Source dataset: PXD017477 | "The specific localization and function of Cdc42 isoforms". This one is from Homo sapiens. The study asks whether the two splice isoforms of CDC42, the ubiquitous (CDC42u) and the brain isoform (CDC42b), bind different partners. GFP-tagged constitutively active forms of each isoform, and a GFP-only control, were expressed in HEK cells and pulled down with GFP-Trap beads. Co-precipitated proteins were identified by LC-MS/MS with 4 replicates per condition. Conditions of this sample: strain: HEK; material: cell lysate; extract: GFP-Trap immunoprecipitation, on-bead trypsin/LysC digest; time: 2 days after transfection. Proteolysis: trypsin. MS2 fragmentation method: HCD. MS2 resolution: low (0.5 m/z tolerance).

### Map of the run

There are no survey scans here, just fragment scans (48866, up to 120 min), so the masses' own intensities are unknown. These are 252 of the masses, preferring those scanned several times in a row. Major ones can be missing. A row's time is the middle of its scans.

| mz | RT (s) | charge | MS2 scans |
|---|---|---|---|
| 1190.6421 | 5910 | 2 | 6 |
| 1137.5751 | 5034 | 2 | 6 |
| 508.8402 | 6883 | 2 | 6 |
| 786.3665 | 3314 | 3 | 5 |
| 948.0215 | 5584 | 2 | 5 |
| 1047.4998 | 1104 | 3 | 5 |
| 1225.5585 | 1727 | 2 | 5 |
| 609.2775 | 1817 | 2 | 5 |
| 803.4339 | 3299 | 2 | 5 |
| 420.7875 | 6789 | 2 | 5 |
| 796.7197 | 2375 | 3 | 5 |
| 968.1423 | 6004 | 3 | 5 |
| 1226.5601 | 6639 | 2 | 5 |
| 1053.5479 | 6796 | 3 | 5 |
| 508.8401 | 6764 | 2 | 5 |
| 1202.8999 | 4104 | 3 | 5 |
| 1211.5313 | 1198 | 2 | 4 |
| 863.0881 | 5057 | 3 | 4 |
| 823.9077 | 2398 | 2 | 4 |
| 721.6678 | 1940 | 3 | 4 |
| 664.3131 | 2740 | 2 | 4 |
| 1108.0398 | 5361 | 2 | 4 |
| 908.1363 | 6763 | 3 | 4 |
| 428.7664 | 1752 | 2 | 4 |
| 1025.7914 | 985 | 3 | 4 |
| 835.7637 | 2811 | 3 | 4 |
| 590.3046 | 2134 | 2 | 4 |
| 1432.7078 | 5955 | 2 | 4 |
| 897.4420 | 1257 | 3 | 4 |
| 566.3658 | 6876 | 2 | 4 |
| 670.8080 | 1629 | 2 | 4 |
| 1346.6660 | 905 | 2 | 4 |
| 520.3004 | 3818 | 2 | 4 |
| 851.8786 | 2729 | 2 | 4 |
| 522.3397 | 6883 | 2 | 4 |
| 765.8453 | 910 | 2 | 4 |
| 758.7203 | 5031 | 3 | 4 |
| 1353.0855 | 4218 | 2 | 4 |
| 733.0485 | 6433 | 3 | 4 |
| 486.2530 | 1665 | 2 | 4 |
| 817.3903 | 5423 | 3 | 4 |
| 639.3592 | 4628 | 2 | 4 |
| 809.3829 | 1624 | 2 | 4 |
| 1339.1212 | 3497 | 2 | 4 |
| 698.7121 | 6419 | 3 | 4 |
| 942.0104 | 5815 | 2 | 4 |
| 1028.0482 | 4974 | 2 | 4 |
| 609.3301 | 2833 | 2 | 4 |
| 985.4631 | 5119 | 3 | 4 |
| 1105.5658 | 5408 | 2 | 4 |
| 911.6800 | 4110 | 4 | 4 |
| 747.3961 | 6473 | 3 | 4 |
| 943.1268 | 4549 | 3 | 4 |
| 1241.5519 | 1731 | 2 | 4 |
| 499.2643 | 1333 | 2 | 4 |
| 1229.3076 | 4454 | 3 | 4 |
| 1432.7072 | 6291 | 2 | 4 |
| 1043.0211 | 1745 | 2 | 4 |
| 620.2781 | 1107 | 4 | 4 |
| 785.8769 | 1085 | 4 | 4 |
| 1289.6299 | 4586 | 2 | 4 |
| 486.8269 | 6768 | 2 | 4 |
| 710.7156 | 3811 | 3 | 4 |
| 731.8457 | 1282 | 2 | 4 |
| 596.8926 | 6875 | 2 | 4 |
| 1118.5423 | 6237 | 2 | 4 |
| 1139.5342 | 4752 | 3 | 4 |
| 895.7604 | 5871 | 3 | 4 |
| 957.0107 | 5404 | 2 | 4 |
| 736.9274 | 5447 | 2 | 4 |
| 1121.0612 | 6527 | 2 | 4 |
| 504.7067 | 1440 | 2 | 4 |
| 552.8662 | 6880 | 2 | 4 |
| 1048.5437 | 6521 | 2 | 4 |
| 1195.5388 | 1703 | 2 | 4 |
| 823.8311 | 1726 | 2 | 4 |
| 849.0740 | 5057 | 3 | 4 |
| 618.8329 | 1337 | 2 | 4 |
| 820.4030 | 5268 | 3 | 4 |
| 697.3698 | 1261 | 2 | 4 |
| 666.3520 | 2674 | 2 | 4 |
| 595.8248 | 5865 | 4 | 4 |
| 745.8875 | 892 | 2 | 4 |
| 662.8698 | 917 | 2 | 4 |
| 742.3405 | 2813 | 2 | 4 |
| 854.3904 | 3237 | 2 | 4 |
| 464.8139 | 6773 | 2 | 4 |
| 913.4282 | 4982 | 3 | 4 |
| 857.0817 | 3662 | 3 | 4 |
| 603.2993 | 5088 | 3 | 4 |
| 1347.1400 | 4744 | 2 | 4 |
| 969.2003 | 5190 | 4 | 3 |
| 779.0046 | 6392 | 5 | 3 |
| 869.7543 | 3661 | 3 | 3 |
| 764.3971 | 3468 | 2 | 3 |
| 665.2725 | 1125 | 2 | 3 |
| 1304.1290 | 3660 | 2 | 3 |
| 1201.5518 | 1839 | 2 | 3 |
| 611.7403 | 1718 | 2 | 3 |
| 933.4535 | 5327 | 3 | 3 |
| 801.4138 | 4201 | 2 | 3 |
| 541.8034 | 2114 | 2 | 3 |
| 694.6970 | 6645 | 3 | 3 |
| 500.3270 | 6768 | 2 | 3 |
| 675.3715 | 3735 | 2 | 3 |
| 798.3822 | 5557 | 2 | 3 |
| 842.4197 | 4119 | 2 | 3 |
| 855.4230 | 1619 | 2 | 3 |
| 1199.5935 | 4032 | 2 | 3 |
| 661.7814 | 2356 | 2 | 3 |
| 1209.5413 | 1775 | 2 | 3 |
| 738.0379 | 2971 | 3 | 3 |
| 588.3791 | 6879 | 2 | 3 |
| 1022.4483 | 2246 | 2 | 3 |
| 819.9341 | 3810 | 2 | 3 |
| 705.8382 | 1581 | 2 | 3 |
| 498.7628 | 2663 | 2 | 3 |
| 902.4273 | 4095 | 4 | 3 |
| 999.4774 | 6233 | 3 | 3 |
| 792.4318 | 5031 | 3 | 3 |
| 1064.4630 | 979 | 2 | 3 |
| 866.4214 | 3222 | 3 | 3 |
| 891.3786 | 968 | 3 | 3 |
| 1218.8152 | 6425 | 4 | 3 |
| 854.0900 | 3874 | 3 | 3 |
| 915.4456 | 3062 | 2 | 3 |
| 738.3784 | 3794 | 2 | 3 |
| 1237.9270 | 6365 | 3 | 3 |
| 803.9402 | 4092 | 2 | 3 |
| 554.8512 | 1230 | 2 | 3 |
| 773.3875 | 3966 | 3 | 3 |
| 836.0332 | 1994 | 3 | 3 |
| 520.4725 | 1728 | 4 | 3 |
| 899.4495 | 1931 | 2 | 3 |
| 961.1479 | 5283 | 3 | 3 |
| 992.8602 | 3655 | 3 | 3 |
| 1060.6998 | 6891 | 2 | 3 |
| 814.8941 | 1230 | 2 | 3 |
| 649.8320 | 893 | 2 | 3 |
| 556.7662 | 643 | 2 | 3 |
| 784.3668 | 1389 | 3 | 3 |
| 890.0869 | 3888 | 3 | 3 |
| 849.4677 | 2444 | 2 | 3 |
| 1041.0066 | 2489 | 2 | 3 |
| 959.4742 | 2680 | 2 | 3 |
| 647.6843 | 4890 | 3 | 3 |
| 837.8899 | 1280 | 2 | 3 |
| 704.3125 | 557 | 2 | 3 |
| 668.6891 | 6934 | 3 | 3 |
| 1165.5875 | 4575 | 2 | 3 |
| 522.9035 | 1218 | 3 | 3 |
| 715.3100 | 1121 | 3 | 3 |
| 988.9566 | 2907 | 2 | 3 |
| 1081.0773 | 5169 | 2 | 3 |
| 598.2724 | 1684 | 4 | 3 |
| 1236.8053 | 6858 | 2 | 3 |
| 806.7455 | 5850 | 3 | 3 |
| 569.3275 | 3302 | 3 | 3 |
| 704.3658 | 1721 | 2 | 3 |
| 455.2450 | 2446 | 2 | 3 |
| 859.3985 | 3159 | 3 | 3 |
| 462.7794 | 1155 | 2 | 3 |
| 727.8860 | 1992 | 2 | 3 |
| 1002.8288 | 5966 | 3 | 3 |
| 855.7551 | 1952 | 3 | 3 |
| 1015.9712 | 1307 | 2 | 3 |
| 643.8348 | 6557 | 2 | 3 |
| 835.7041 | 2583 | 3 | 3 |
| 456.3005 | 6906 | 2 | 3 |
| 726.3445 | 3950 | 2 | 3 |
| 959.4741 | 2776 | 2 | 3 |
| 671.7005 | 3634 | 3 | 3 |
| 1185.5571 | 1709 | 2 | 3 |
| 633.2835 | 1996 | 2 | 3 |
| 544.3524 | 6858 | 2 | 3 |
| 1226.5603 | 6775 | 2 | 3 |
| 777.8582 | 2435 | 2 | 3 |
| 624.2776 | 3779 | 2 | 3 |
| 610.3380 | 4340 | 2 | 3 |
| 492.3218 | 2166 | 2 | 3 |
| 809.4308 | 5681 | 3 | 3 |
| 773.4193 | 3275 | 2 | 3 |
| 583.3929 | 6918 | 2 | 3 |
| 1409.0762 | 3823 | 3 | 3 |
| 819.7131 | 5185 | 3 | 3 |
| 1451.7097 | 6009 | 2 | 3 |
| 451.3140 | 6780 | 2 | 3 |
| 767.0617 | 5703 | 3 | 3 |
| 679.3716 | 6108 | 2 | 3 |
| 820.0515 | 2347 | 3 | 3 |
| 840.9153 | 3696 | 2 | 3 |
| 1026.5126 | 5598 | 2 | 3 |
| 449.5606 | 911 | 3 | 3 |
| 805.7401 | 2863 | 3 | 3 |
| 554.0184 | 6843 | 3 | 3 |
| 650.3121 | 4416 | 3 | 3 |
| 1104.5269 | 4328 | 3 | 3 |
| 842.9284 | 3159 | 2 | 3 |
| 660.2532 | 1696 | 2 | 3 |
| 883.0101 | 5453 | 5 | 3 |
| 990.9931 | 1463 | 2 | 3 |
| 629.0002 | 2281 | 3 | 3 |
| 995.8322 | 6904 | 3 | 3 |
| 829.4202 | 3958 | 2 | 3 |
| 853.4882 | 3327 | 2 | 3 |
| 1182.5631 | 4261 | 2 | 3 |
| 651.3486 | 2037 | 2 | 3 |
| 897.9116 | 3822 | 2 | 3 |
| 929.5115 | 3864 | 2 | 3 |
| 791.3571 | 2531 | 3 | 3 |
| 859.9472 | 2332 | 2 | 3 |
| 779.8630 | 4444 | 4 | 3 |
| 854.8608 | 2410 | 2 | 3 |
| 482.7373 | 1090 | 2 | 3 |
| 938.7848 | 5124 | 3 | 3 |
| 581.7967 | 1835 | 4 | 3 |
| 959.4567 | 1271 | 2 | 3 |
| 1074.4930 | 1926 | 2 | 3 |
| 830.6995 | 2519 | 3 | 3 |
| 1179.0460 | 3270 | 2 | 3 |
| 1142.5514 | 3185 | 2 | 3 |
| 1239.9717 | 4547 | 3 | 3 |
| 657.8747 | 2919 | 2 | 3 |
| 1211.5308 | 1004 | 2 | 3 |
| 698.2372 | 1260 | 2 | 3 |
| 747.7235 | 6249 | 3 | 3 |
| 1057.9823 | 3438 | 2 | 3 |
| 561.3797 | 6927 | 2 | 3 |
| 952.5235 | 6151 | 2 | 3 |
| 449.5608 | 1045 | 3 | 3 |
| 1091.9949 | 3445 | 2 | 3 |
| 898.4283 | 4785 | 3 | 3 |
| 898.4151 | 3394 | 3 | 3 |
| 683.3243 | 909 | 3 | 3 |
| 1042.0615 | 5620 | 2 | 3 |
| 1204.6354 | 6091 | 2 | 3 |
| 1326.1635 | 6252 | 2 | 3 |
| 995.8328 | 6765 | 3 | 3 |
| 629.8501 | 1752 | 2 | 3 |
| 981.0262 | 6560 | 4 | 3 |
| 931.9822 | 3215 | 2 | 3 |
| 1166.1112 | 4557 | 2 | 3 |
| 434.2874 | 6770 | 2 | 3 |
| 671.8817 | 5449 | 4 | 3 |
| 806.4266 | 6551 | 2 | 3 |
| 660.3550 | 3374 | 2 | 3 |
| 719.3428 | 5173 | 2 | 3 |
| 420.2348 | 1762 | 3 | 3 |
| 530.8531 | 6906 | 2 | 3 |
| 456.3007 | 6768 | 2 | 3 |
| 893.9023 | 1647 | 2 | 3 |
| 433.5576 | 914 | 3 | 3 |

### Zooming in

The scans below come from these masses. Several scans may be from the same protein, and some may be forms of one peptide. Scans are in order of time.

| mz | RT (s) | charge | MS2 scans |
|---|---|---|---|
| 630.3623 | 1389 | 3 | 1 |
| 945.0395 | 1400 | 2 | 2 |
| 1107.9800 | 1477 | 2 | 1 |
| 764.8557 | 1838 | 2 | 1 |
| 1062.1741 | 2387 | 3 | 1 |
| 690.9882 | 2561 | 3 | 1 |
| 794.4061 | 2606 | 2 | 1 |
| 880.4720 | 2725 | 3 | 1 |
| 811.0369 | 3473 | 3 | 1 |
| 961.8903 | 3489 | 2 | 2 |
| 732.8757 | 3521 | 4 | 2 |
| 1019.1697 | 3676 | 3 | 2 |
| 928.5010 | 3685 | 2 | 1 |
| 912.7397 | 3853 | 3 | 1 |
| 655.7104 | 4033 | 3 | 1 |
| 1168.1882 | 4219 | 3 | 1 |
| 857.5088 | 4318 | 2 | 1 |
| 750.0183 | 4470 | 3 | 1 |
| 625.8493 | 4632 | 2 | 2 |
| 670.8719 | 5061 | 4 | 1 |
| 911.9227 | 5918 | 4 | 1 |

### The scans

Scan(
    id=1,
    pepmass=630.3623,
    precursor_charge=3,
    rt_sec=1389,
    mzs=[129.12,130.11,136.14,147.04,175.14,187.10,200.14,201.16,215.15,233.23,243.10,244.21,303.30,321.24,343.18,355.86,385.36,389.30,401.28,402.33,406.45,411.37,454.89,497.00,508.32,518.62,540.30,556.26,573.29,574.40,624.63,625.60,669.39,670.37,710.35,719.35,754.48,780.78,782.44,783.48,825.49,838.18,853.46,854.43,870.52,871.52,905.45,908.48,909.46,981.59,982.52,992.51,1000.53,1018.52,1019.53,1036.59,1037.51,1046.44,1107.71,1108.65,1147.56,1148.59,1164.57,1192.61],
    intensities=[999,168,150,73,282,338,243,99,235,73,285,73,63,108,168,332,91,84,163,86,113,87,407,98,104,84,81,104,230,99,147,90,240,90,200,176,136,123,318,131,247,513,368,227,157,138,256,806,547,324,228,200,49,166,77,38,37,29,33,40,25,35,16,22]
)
Possible sequences:
  LRDNGLLAKPTHGDIIR - 99%
Fragment ions: 175.14: y1, 355.86: y6^2, 401.28: y3, 406.45: y7^2, 454.89: y8^2, 540.30: b10^2, 556.26: b5, 573.29: y5, 574.40: y5 M+1, 624.63: parent-H2O^3, 669.39: b6, 670.37: b6 M+1, 710.35: y6, 754.48: a7, 782.44: b7, 783.48: b7 M+1, 853.46: b8, 854.43: b8 M+1, 908.48: y8, 909.46: y8 M+1, 981.59: b9, 982.52: b9 M+1, 1018.52: y9-H2O, 1036.59: y9, 1107.71: y10

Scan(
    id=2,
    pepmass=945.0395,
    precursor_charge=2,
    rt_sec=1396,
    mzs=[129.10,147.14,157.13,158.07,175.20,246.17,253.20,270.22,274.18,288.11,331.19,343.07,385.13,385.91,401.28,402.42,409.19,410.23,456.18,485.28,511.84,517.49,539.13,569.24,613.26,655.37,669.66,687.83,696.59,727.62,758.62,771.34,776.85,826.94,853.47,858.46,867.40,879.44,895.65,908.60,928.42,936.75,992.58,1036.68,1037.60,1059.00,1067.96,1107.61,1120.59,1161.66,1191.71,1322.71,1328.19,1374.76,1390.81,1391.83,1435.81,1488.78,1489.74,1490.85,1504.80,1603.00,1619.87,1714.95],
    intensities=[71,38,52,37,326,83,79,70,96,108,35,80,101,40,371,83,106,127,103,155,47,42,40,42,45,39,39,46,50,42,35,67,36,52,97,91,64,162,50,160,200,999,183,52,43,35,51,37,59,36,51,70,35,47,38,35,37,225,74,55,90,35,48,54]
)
The same neutral mass as scan 1, in a different charge state and at about the same time. Recurring here: that scan's b8, y1, y3, y8, y9 and y10.
Possible sequences:
  LRDNGLLAKPTHGDIIR - 99%
Fragment ions: 157.13: y1-H2O, 175.20: y1, 253.20: b2-NH3, 288.11: y2, 385.13: b3, 401.28: y3, 402.42: y3 M+1, 539.13: b5-NH3, 853.47: b8, 858.46: b16^2, 879.44: y16-H2O^2, 908.60: y8, 1036.68: y9, 1037.60: y9 M+1, 1107.61: y10, 1161.66: b11-H2O, 1390.81: y13, 1391.83: y13 M+1, 1488.78: b14, 1489.74: b14 M+1, 1504.80: y14, 1619.87: y15, 1714.95: b16

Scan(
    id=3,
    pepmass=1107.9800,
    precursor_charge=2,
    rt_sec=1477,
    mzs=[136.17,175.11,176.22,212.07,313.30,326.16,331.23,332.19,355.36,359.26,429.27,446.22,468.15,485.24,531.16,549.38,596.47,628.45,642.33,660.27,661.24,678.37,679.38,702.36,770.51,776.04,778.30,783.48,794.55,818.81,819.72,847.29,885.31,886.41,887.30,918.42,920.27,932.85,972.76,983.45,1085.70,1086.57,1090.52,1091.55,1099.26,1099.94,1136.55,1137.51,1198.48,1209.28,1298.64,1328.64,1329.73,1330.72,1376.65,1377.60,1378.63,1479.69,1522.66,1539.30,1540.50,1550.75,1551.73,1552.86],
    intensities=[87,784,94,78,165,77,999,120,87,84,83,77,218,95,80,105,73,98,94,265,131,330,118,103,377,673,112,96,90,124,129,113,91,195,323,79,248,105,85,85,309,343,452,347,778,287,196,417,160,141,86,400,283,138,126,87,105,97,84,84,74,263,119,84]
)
Possible sequences:
  TTSSANNPNLMYQDECDRR - 90%
Fragment ions: 136.17: imm. Y, 175.11: y1 or a2, 313.30: y2-H2O, 331.23: y2, 359.26: b4-H2O, 429.27: y3-NH3, 446.22: y3, 531.16: y4-H2O, 549.38: y4, 660.27: y5-H2O, 661.24: y5-H2O M+1, 678.37: y5, 679.38: y5 M+1, 770.51: y12^2, 887.30: b9, 920.27: y15^2, 983.45: b10-NH3, 1099.26: parent-H2O^2, 1198.48: y9-NH3, 1328.64: y10, 1329.73: y10 M+1, 1522.66: y12-NH3

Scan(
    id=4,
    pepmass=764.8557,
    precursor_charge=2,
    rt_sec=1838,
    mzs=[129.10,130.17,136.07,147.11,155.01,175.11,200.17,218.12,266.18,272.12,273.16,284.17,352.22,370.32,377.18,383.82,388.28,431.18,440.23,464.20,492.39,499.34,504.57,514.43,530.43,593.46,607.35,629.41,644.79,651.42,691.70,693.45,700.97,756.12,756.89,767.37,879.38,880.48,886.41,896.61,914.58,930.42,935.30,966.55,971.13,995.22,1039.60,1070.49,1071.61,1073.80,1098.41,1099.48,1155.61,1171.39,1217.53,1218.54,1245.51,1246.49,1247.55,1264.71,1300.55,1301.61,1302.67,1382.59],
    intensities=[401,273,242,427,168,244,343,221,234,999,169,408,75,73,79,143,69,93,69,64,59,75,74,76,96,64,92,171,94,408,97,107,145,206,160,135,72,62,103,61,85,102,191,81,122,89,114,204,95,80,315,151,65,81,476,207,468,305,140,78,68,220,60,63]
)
Possible sequences:
  MGFRDEAAGYFHK - 99%
Fragment ions: 129.10: y1-H2O, 136.07: imm. Y, 147.11: y1, 266.18: y2-H2O, 284.17: y2, 431.18: y3, 464.20: a4, 492.39: b4, 607.35: b5, 651.42: y5, 756.12: parent-H2O^2, 935.30: b9, 1070.49: a10, 1098.41: b10, 1099.48: b10 M+1, 1217.53: a11, 1245.51: b11, 1246.49: b11 M+1, 1382.59: b12

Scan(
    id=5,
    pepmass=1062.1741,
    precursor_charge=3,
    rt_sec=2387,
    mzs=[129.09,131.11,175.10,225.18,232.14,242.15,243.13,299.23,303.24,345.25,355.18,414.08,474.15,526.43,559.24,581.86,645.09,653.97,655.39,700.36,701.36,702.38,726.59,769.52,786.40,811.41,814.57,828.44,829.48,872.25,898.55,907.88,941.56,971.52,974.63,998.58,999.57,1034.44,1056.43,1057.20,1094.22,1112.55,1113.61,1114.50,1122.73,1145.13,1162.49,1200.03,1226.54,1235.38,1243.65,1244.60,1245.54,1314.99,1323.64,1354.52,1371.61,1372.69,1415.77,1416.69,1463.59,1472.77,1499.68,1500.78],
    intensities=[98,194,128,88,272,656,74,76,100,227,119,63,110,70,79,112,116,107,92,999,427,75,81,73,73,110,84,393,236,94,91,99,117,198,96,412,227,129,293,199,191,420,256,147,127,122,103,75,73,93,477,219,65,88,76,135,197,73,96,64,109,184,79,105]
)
Possible sequences:
  IQLGKDNQHQGSYSEGAQMNGIQPEEIGR - 99%
Fragment ions: 175.10: y1, 225.18: b2-NH3, 232.14: y2, 242.15: b2, 345.25: y3, 355.18: b3, 474.15: y4, 581.86: b10^2 or b16^3, 653.97: b12^2, 655.39: b6, 700.36: y6, 701.36: y6 M+1, 769.52: b7, 786.40: b22^3, 811.41: y7-NH3, 828.44: y7, 829.48: y7 M+1, 872.25: b16^2, 907.88: b17^2, 941.56: y8, 971.52: b18^2, 974.63: y18-H2O^2, 998.58: y9, 999.57: y9 M+1, 1034.44: b9, 1056.43: parent-H2O^3, 1094.22: b20^2, 1112.55: y10, 1113.61: y10 M+1, 1122.73: b21^2, 1162.49: b10, 1226.54: y11-NH3, 1243.65: y11, 1244.60: y11 M+1, 1371.61: y12, 1372.69: y12 M+1, 1415.77: y26^2, 1499.68: y14

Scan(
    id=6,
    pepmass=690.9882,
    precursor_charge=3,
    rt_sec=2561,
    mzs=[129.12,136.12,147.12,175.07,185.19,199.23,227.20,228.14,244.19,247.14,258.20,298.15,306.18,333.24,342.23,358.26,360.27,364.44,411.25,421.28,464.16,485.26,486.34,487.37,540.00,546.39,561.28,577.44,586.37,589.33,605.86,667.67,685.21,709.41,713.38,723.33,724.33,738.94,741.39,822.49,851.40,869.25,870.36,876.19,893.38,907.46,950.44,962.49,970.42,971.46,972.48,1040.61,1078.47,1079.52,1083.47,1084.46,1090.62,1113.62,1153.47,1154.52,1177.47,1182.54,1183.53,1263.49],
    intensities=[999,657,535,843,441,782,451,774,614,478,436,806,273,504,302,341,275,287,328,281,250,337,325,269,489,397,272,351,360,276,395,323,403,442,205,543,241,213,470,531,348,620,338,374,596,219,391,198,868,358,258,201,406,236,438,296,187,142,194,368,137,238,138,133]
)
Possible sequences:
  QYESQEEVGQAVHFYTR - 98%
Fragment ions: 136.12: imm. Y, 175.07: y1, 360.27: y9^3, 421.28: b3 or y3-H2O, 540.00: y9^2, 586.37: y4, 589.33: y10^2, 685.21: parent-H2O^3, 723.33: y5, 724.33: y5 M+1, 822.49: y6, 893.38: y7, 1078.47: y9, 1079.52: y9 M+1, 1177.47: y10

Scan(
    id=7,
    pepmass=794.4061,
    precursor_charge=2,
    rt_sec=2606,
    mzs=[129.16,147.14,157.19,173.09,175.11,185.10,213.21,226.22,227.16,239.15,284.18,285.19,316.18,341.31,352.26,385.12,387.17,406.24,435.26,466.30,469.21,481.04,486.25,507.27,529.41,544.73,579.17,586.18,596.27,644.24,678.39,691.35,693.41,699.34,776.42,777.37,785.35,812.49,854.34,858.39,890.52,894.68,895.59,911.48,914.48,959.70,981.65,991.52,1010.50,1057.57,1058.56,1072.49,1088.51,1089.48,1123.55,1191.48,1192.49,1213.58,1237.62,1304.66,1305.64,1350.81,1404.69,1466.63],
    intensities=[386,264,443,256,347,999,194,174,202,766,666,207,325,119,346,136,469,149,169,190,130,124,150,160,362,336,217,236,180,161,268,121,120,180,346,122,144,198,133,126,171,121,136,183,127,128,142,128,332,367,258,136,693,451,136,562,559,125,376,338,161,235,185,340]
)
Possible sequences:
  AIVICPTDEDLKDR - 90%
Fragment ions: 157.19: a2 or y1-H2O, 175.11: y1, 185.10: b2, 284.18: b3, 544.73: y9^2, 596.27: y10^2, 693.41: y12-H2O^2, 785.35: parent-H2O^2, 890.52: y7, 914.48: a9, 991.52: y8, 1057.57: b10, 1058.56: b10 M+1, 1088.51: y9, 1089.48: y9 M+1, 1191.48: y10, 1304.66: y11, 1305.64: y11 M+1

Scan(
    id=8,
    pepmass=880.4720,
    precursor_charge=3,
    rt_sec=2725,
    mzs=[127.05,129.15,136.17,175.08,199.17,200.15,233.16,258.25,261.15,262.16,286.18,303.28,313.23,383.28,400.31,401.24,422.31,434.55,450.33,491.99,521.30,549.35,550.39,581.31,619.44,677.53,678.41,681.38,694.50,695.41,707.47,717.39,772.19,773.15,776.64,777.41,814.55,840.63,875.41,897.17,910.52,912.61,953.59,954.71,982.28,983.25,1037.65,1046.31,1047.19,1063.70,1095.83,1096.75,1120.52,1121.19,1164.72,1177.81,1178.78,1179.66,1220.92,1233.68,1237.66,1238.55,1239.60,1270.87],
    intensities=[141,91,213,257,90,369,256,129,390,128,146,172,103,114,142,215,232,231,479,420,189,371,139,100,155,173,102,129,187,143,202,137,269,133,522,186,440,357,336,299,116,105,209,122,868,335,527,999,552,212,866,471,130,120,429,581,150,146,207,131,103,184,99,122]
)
Possible sequences:
  AQLHVQGLLHEAGSTDDRIVVPQR - 99%
Fragment ions: 175.08: y1, 200.15: b2, 286.18: y2-NH3, 303.28: y2, 313.23: b3, 383.28: y3-NH3, 400.31: y3, 422.31: a4, 434.55: y7^2, 450.33: b4, 491.99: y8^2, 581.31: y5-NH3, 677.53: b6, 694.50: y6-NH3, 707.47: y13^2, 717.39: b7-NH3, 772.19: y14^2 or b15^2, 776.64: y21^3, 814.55: y22^3, 840.63: y15^2, 897.17: y16^2, 953.59: y17^2, 982.28: y18^2, 1046.31: y19^2, 1095.83: y20^2, 1120.52: b21^2, 1220.92: y22^2

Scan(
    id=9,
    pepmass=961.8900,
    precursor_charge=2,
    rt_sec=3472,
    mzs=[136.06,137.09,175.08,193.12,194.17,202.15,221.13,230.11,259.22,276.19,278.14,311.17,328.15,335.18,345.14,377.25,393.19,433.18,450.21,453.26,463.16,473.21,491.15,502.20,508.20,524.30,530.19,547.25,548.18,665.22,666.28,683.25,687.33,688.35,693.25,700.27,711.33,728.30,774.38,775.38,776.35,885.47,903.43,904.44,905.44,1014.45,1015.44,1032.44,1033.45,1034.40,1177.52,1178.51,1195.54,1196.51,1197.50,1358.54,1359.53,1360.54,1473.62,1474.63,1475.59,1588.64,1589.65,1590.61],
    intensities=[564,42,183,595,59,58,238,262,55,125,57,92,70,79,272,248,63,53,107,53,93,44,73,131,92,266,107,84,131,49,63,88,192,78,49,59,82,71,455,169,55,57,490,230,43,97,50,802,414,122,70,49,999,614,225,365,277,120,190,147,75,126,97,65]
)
Possible sequences:
  GYNDDYYEESYFTTR - 99%
Fragment ions: 136.06: imm. Y, 175.08: y1, 193.12: a2, 221.13: b2, 259.22: y2-NH3, 276.19: y2, 335.18: b3, 377.25: y3, 433.18: b4-NH3, 450.21: b4, 524.30: y4, 547.25: b5-H2O, 548.18: b5-NH3, 687.33: y5, 688.35: y5 M+1, 700.27: a6, 711.33: b6-NH3, 728.30: b6, 774.38: y6, 775.38: y6 M+1, 885.47: y7-H2O, 903.43: y7, 904.44: y7 M+1, 1014.45: y8-H2O, 1032.44: y8, 1033.45: y8 M+1, 1177.52: y9-H2O, 1195.54: y9, 1196.51: y9 M+1, 1358.54: y10, 1359.53: y10 M+1, 1473.62: y11, 1474.63: y11 M+1, 1588.64: y12, 1589.65: y12 M+1

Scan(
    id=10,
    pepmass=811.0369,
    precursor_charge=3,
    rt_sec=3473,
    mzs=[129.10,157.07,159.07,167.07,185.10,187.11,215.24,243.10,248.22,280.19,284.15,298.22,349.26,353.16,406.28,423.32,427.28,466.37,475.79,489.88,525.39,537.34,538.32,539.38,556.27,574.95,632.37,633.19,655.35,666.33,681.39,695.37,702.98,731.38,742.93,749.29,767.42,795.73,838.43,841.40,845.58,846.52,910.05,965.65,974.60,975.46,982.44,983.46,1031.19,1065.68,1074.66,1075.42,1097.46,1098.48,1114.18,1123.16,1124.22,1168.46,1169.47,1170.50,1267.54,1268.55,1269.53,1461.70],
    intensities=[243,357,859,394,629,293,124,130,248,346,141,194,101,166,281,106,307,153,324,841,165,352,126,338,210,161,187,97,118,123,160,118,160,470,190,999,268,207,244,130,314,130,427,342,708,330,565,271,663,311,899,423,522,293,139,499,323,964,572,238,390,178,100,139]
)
Possible sequences:
  DAPSLEEVEGHVADGSATEMGTTK - 99%
Fragment ions: 129.10: y1-H2O, 159.07: a2, 187.11: b2, 248.22: y2, 284.15: b3, 349.26: y3, 353.16: b4-H2O, 406.28: y4, 537.34: y5, 538.32: y5 M+1, 632.37: b12^2, 666.33: y6, 702.98: y14^2, 731.38: y15^2, 749.29: y22^3, 767.42: y7, 795.73: y16^2, 838.43: y8, 841.40: b8, 845.58: y17^2, 910.05: y18^2, 974.60: y19^2, 982.44: y10, 983.46: y10 M+1, 1031.19: y20^2, 1074.66: y21^2, 1097.46: y11, 1098.48: y11 M+1, 1114.18: y22-H2O^2, 1123.16: y22^2, 1168.46: y12, 1169.47: y12 M+1, 1267.54: y13, 1268.55: y13 M+1, 1461.70: y15

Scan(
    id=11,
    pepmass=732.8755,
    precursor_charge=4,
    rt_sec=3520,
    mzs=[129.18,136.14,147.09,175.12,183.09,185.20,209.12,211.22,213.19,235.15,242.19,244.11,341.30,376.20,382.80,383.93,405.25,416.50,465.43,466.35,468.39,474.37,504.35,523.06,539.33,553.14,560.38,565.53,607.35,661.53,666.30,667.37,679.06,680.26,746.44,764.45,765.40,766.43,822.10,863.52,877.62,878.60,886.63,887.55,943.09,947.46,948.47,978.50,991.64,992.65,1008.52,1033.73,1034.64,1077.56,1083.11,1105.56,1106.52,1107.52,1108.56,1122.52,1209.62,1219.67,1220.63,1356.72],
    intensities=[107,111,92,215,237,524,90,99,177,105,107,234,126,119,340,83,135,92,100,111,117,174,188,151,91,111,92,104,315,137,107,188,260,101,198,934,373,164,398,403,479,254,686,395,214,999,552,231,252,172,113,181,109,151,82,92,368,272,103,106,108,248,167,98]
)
Possible sequences:
  VIQPHGGGSNPLEGTQHLQDVPYVMVR - 99%
Fragment ions: 136.14: imm. Y, 175.12: y1, 185.20: a2, 213.19: b2, 341.30: b3, 382.80: y6^2, 405.25: y3, 474.37: b10^2, 504.35: y4, 523.06: b11^2, 667.37: y5, 679.06: y11^2, 746.44: b8, 764.45: y6, 765.40: y6 M+1, 822.10: y14^2, 863.52: y7, 877.62: y15-H2O^2, 886.63: y15^2, 943.09: y16^2, 947.46: b10, 948.47: b10 M+1, 978.50: y8, 991.64: y17^2, 1033.73: b20^2, 1083.11: b21^2 or y19-H2O^2, 1106.52: y9, 1107.52: y9 M+1, 1122.52: b22-H2O^2, 1219.67: y10, 1220.63: y10 M+1, 1356.72: y11

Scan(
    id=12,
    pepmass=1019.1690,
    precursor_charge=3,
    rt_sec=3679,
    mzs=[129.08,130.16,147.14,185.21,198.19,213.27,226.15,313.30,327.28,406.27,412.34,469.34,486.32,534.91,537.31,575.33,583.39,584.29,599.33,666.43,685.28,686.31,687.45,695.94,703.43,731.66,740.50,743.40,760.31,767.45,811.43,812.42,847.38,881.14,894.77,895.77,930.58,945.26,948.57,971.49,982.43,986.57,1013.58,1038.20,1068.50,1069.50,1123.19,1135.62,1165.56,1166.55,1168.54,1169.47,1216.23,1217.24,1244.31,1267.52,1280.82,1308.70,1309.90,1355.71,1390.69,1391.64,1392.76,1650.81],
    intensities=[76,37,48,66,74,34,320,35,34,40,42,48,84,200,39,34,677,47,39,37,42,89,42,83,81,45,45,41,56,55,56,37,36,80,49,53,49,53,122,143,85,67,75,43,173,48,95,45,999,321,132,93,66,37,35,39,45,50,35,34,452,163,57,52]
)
Compared with scan 10, the neutral mass is about 624.40 Da heavier. Shared peaks include scan 10's y5, y6, y7, y10, y12, y13, y15^2 and y22^2. Moved by the same mass: that scan's b2 to 811.43 (b9 here).
Possible sequences:
  VLGGLGKDAPSLEEVEGHVADGSATEMGTTK - 99%
Fragment ions: 129.08: y1-H2O, 147.14: y1, 185.21: a2, 213.27: b2, 313.30: b7^2, 327.28: b4, 406.27: y4, 469.34: a6, 537.31: y5, 666.43: y6, 731.66: y15^2, 740.50: b8, 767.45: y7, 811.43: b9, 812.42: b9 M+1, 948.57: y29^3, 971.49: b20-NH3^2 or b20-H2O^2, 982.43: y10, 1123.19: y22^2, 1168.54: y12, 1169.47: y12 M+1, 1216.23: y24^2, 1267.52: y13, 1308.70: y26^2

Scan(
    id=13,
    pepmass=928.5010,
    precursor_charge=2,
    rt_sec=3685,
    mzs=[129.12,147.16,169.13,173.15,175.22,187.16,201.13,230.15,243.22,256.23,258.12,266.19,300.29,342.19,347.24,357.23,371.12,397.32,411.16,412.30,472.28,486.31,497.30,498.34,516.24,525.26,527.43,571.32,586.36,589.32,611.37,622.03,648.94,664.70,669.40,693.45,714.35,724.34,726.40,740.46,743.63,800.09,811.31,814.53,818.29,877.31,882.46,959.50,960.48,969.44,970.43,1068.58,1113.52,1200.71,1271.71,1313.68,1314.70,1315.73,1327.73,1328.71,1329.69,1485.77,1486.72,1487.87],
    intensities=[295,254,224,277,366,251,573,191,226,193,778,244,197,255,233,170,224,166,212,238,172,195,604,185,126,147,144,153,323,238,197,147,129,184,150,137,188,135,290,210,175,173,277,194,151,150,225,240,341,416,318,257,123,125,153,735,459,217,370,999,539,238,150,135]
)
Possible sequences:
  AWITAPVALREGEDLSK - 90%
Fragment ions: 129.12: y1-H2O, 147.16: y1, 230.15: a2, 258.12: b2, 347.24: y3, 371.12: b3, 472.28: b4, 525.26: b5-H2O, 743.63: y14^2, 800.09: y15^2, 1313.68: y12, 1314.70: y12 M+1, 1485.77: y14, 1486.72: y14 M+1

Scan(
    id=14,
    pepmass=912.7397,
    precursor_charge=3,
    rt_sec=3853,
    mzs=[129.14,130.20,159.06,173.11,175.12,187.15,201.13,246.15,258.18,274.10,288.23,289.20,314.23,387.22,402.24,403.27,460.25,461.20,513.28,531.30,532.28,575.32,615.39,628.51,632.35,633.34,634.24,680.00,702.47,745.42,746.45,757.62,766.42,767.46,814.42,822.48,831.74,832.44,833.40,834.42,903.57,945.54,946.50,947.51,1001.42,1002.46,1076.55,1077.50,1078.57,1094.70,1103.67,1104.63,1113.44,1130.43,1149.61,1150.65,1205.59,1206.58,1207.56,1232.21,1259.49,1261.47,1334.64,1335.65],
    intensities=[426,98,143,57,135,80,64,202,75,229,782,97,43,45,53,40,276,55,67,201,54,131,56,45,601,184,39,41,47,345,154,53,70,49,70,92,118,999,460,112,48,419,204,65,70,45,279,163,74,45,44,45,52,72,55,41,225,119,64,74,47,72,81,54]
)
Possible sequences:
  SWKEPCQVQSCQEE[-18.0106]M[+15.9949]ISLGDGDIR - 20%
  SWKEPCQVQSCQE[-18.0106]EM[+15.9949]ISLGDGDIR - 10%
  SWKEPCQVQS[-18.0106]CQEEM[+15.9949]ISLGDGDIR - 5%
  other - 65%
Too few site-determining ions to place the modification firmly.
Fragment ions under the best match: 159.06: imm. W, 175.12: y1, 246.15: a2, 274.10: b2, 288.23: y2, 402.24: b3, 460.25: y4, 461.20: y4 M+1, 513.28: b4-H2O, 531.30: b4, 532.28: b4 M+1, 575.32: y5, 615.39: y6-NH3, 632.35: y6, 633.34: y6 M+1, 745.42: y7, 746.45: y7 M+1, 832.44: y8, 833.40: y8 M+1, 945.54: y9, 946.50: y9 M+1, 1103.67: y20^2, 1232.21: y22^2, 1259.49: b11-NH3

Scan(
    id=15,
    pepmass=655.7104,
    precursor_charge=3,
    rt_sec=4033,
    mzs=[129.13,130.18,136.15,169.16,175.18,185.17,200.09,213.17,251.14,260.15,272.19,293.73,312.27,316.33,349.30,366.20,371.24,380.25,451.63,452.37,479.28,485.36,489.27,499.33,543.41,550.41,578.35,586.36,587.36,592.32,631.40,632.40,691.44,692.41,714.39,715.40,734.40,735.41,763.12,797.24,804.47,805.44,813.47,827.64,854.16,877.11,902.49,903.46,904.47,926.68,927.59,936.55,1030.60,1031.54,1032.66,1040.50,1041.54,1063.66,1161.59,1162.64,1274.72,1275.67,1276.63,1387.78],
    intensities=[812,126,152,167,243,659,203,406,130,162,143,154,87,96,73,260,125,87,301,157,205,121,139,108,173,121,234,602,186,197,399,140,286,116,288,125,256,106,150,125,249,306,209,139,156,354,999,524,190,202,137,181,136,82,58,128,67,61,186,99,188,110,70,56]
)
Possible sequences:
  IVVEHIIMKPACPLFVR - 90%
Fragment ions: 175.18: y1, 185.17: a2, 213.17: b2, 312.27: b3, 316.33: y5^2, 349.30: b9-H2O^3, 451.63: y8^2, 578.35: b5, 631.40: y5, 632.40: y5 M+1, 691.44: b6, 692.41: b6 M+1, 734.40: y6, 735.41: y6 M+1, 763.12: y13^2, 804.47: b7, 805.44: y7, 827.64: y14^2, 877.11: y15^2, 902.49: y8, 903.46: y8 M+1, 926.68: y16^2, 1030.60: y9, 1031.54: y9 M+1, 1063.66: b9, 1161.59: y10, 1162.64: y10 M+1, 1274.72: y11, 1275.67: y11 M+1, 1387.78: y12

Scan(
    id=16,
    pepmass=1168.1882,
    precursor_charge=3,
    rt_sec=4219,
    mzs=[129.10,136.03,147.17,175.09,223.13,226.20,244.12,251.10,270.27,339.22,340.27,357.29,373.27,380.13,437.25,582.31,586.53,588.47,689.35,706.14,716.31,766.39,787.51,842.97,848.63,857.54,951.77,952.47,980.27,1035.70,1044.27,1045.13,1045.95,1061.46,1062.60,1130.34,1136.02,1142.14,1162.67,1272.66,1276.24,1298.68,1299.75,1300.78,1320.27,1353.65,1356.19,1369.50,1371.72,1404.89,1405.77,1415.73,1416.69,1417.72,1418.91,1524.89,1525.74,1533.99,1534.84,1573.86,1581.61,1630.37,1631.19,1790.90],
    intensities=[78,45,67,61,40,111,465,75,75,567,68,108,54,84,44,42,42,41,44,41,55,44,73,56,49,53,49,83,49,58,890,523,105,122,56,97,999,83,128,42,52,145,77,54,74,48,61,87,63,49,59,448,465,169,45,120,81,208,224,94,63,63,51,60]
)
Possible sequences:
  RLS[Phospho]PPSSSAASSYSFSDLNSTRGDADMYDLPK - 90%
Fragment ions: 136.03: imm. Y, 147.17: y1, 226.20: y2-H2O, 244.12: y2, 270.27: b2, 339.22: b3-H3PO4 or y3-H2O, 357.29: y3, 437.25: b3, 766.39: y6, 787.51: b7-H2O, 848.63: y15^2, 952.47: y8, 1061.46: b20^2, 1136.02: parent-H3PO4^3, 1276.24: b24^2, 1320.27: b26-H3PO4^2, 1353.65: b13-H2O, 1369.50: b26^2, 1371.72: b13, 1524.89: b29-H3PO4^2 or y29-H2O^2, 1533.99: y29^2, 1573.86: b29^2, 1581.61: b30-H3PO4^2

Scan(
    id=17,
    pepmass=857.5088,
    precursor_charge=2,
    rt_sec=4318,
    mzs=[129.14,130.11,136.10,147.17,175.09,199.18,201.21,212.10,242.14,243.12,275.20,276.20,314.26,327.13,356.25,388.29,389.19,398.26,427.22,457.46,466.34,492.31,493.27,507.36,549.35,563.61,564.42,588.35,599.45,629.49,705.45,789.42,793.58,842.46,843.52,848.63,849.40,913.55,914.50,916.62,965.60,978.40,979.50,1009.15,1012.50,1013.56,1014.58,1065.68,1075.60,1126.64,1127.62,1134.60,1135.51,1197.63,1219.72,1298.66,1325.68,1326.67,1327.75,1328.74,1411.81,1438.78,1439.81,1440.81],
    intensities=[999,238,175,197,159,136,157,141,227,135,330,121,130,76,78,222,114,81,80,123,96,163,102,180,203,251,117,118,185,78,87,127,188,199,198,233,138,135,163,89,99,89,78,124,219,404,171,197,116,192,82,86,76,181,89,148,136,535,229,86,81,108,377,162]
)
Possible sequences: none found

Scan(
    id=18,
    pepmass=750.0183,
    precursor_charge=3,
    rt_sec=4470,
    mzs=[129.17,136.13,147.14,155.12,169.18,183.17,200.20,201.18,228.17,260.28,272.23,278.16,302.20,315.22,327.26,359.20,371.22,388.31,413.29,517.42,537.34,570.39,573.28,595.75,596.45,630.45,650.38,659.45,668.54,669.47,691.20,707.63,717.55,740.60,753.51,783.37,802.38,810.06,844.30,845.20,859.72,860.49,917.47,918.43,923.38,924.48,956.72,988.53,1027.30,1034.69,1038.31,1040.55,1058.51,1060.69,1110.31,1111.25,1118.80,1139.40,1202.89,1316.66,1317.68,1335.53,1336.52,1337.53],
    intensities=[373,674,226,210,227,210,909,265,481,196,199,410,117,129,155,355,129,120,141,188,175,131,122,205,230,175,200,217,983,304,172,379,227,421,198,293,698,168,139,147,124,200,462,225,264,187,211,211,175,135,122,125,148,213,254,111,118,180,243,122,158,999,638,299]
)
Possible sequences:
  NLMAEALGIPVTDHTYEDCR - 90%
Fragment ions: 136.13: imm. Y, 200.20: a2, 228.17: b2, 278.16: y2, 359.20: b3, 570.39: y9^2, 630.45: b6, 659.45: y11-H2O^2, 668.54: y11^2, 753.51: y13^2, 783.37: b8-NH3, 810.06: y14^2, 923.38: y7, 924.48: y7 M+1, 1038.31: y8, 1058.51: y19-H2O^2, 1139.40: y9, 1335.53: y11, 1336.52: y11 M+1

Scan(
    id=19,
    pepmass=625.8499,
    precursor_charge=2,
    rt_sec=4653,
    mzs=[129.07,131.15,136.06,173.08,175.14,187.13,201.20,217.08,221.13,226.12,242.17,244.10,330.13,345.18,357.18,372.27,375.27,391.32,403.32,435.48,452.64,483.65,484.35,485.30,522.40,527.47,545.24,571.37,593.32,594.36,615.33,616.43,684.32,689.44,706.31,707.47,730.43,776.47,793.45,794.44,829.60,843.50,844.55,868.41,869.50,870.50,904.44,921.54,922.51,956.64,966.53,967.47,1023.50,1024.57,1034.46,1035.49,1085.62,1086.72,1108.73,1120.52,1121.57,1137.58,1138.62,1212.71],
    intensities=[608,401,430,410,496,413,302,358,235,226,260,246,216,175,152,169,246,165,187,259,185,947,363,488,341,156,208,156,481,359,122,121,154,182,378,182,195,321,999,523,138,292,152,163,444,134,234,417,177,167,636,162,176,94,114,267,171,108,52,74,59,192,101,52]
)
Possible sequences:
  LCLQSIAFISR - 90%
Fragment ions: 175.14: y1, 217.08: b2, 244.10: y2-H2O, 330.13: b3, 357.18: y3-H2O, 375.27: y3, 522.40: y4, 545.24: b5, 593.32: y5, 689.44: y6-NH3, 706.31: y6, 707.47: y6 M+1, 793.45: y7, 794.44: y7 M+1, 904.44: y8-NH3, 921.54: y8, 922.51: y8 M+1, 1034.46: y9, 1120.52: y10-NH3, 1121.57: y10-NH3 M+1, 1137.58: y10, 1138.62: y10 M+1

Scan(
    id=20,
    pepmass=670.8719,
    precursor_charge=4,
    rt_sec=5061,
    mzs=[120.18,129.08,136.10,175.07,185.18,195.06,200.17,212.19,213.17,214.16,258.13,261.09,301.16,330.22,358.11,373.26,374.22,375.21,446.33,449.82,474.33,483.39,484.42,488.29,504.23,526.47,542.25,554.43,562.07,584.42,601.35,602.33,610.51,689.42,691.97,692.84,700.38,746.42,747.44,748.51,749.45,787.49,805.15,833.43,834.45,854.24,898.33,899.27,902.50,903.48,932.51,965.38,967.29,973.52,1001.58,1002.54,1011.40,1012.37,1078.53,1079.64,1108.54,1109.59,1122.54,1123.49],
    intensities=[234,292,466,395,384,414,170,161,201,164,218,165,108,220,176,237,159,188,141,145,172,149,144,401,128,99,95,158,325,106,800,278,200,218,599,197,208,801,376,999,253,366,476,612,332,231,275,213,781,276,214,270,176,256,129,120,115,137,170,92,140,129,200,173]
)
Possible sequences:
  FQTNHPHIFPYLLVNIGSGVSIVK - 90%
Fragment ions: 129.08: y1-H2O, 136.10: imm. Y, 258.13: b2-H2O, 446.33: y4, 488.29: b8^2, 562.07: b9^2, 584.42: y6-H2O or y12-H2O^2, 610.51: b10^2, 689.42: y7, 691.97: b11^2, 746.42: y8, 747.44: y8 M+1, 748.51: b12^2, 805.15: b13^2, 902.50: b15-H2O^2, 973.52: y10, 1122.54: b9, 1123.49: b9 M+1

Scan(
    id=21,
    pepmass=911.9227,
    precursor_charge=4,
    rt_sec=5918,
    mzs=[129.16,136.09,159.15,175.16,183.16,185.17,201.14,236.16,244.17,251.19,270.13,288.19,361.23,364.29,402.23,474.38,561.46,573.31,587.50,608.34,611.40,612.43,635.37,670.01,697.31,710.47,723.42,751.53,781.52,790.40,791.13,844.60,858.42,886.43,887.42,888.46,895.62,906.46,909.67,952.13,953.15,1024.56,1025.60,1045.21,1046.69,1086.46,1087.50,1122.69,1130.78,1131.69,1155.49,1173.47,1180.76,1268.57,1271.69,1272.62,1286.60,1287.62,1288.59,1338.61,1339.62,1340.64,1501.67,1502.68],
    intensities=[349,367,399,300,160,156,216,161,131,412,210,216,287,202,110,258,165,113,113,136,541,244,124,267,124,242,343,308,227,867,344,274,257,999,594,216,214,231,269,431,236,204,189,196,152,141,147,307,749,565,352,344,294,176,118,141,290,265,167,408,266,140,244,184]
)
Possible sequences:
  LHLDEDYPCSLVGNWNTWYGEQDQAVHLWR - 90%
Fragment ions: 136.09: imm. Y, 159.15: imm. W, 175.16: y1, 251.19: b2, 361.23: y2, 364.29: b3, 474.38: y3, 587.50: b10^2, 608.34: b5, 611.40: y4, 612.43: y4 M+1, 670.01: y11^2, 697.31: y16^3, 710.47: y5, 723.42: b6, 751.53: y12^2, 781.52: y6, 844.60: y13^2, 858.42: a7, 886.43: b7, 887.42: b7 M+1, 909.67: y7, 952.13: y15^2, 1024.56: y8, 1045.21: y16^2, 1086.46: b9, 1130.78: y18^2, 1155.49: b10-H2O, 1173.47: b10, 1268.57: b11-H2O, 1286.60: b11, 1287.62: b11 M+1, 1338.61: y11, 1339.62: y11 M+1, 1501.67: y12, 1502.68: y12 M+1

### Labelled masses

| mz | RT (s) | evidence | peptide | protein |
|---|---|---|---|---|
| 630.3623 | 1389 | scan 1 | LRDNGLLAKPTHGDIIR | OAT |
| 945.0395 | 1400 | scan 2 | LRDNGLLAKPTHGDIIR | OAT |
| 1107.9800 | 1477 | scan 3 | TTSSANNPNLMYQDECDRR | DDX17 |
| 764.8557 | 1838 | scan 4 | MGFRDEAAGYFHK | PRMT9 |
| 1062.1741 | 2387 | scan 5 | IQLGKDNQHQGSYSEGAQMNGIQPEEIGR | USO1 |
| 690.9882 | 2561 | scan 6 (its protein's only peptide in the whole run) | QYESQEEVGQAVHFYTR | IFT140 (rests on one peptide) |
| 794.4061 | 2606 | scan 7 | AIVICPTDEDLKDR | HNRNPUL1 |
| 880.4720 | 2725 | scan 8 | AQLHVQGLLHEAGSTDDRIVVPQR | SPNS1 |
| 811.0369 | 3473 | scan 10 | DAPSLEEVEGHVADGSATEMGTTK | NCAPH |
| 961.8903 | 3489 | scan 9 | GYNDDYYEESYFTTR | EMD |
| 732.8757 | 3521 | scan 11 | VIQPHGGGSNPLEGTQHLQDVPYVMVR | DSG2 |
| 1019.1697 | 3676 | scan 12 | VLGGLGKDAPSLEEVEGHVADGSATEMGTTK | NCAPH |
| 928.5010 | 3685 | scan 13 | AWITAPVALREGEDLSK | DSG2 |
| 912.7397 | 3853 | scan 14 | SWKEPCQVQSCQEE[-18.0106]M[+15.9949]ISLGDGDIR (only a guess) | NCAPH, if the peptide is right |
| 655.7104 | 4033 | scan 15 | IVVEHIIMKPACPLFVR | TMEM33 |
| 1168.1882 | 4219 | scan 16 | RLS[Phospho]PPSSSAASSYSFSDLNSTRGDADMYDLPK | EMD |
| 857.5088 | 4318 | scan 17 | unassigned | - |
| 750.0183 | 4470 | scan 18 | NLMAEALGIPVTDHTYEDCR | LPCAT2 |
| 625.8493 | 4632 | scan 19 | LCLQSIAFISR | TMEM33 |
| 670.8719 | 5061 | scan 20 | FQTNHPHIFPYLLVNIGSGVSIVK | PANK4 |
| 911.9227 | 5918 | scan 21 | LHLDEDYPCSLVGNWNTWYGEQDQAVHLWR | NIPSNAP1 |

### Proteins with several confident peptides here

- Scans 9 and 16: 2 peptides of Emerin (EMD, P50402). These scans cover residues 47-78 and 89-103 of its 254 residues.
- Scans 10 and 12: 2 peptides of Condensin complex subunit 2 (NCAPH, Q15003). These scans cover residues 179-209 of its 741 residues. Scan 14 may belong here too.
- Scans 11 and 13: 2 peptides of Desmoglein-2 (DSG2, Q14126). These scans cover residues 50-66 and 991-1017 of its 1118 residues.
- Scans 15 and 19: 2 peptides of Transmembrane protein 33 (TMEM33, P57088). These scans cover residues 213-229 and 231-241 of its 247 residues.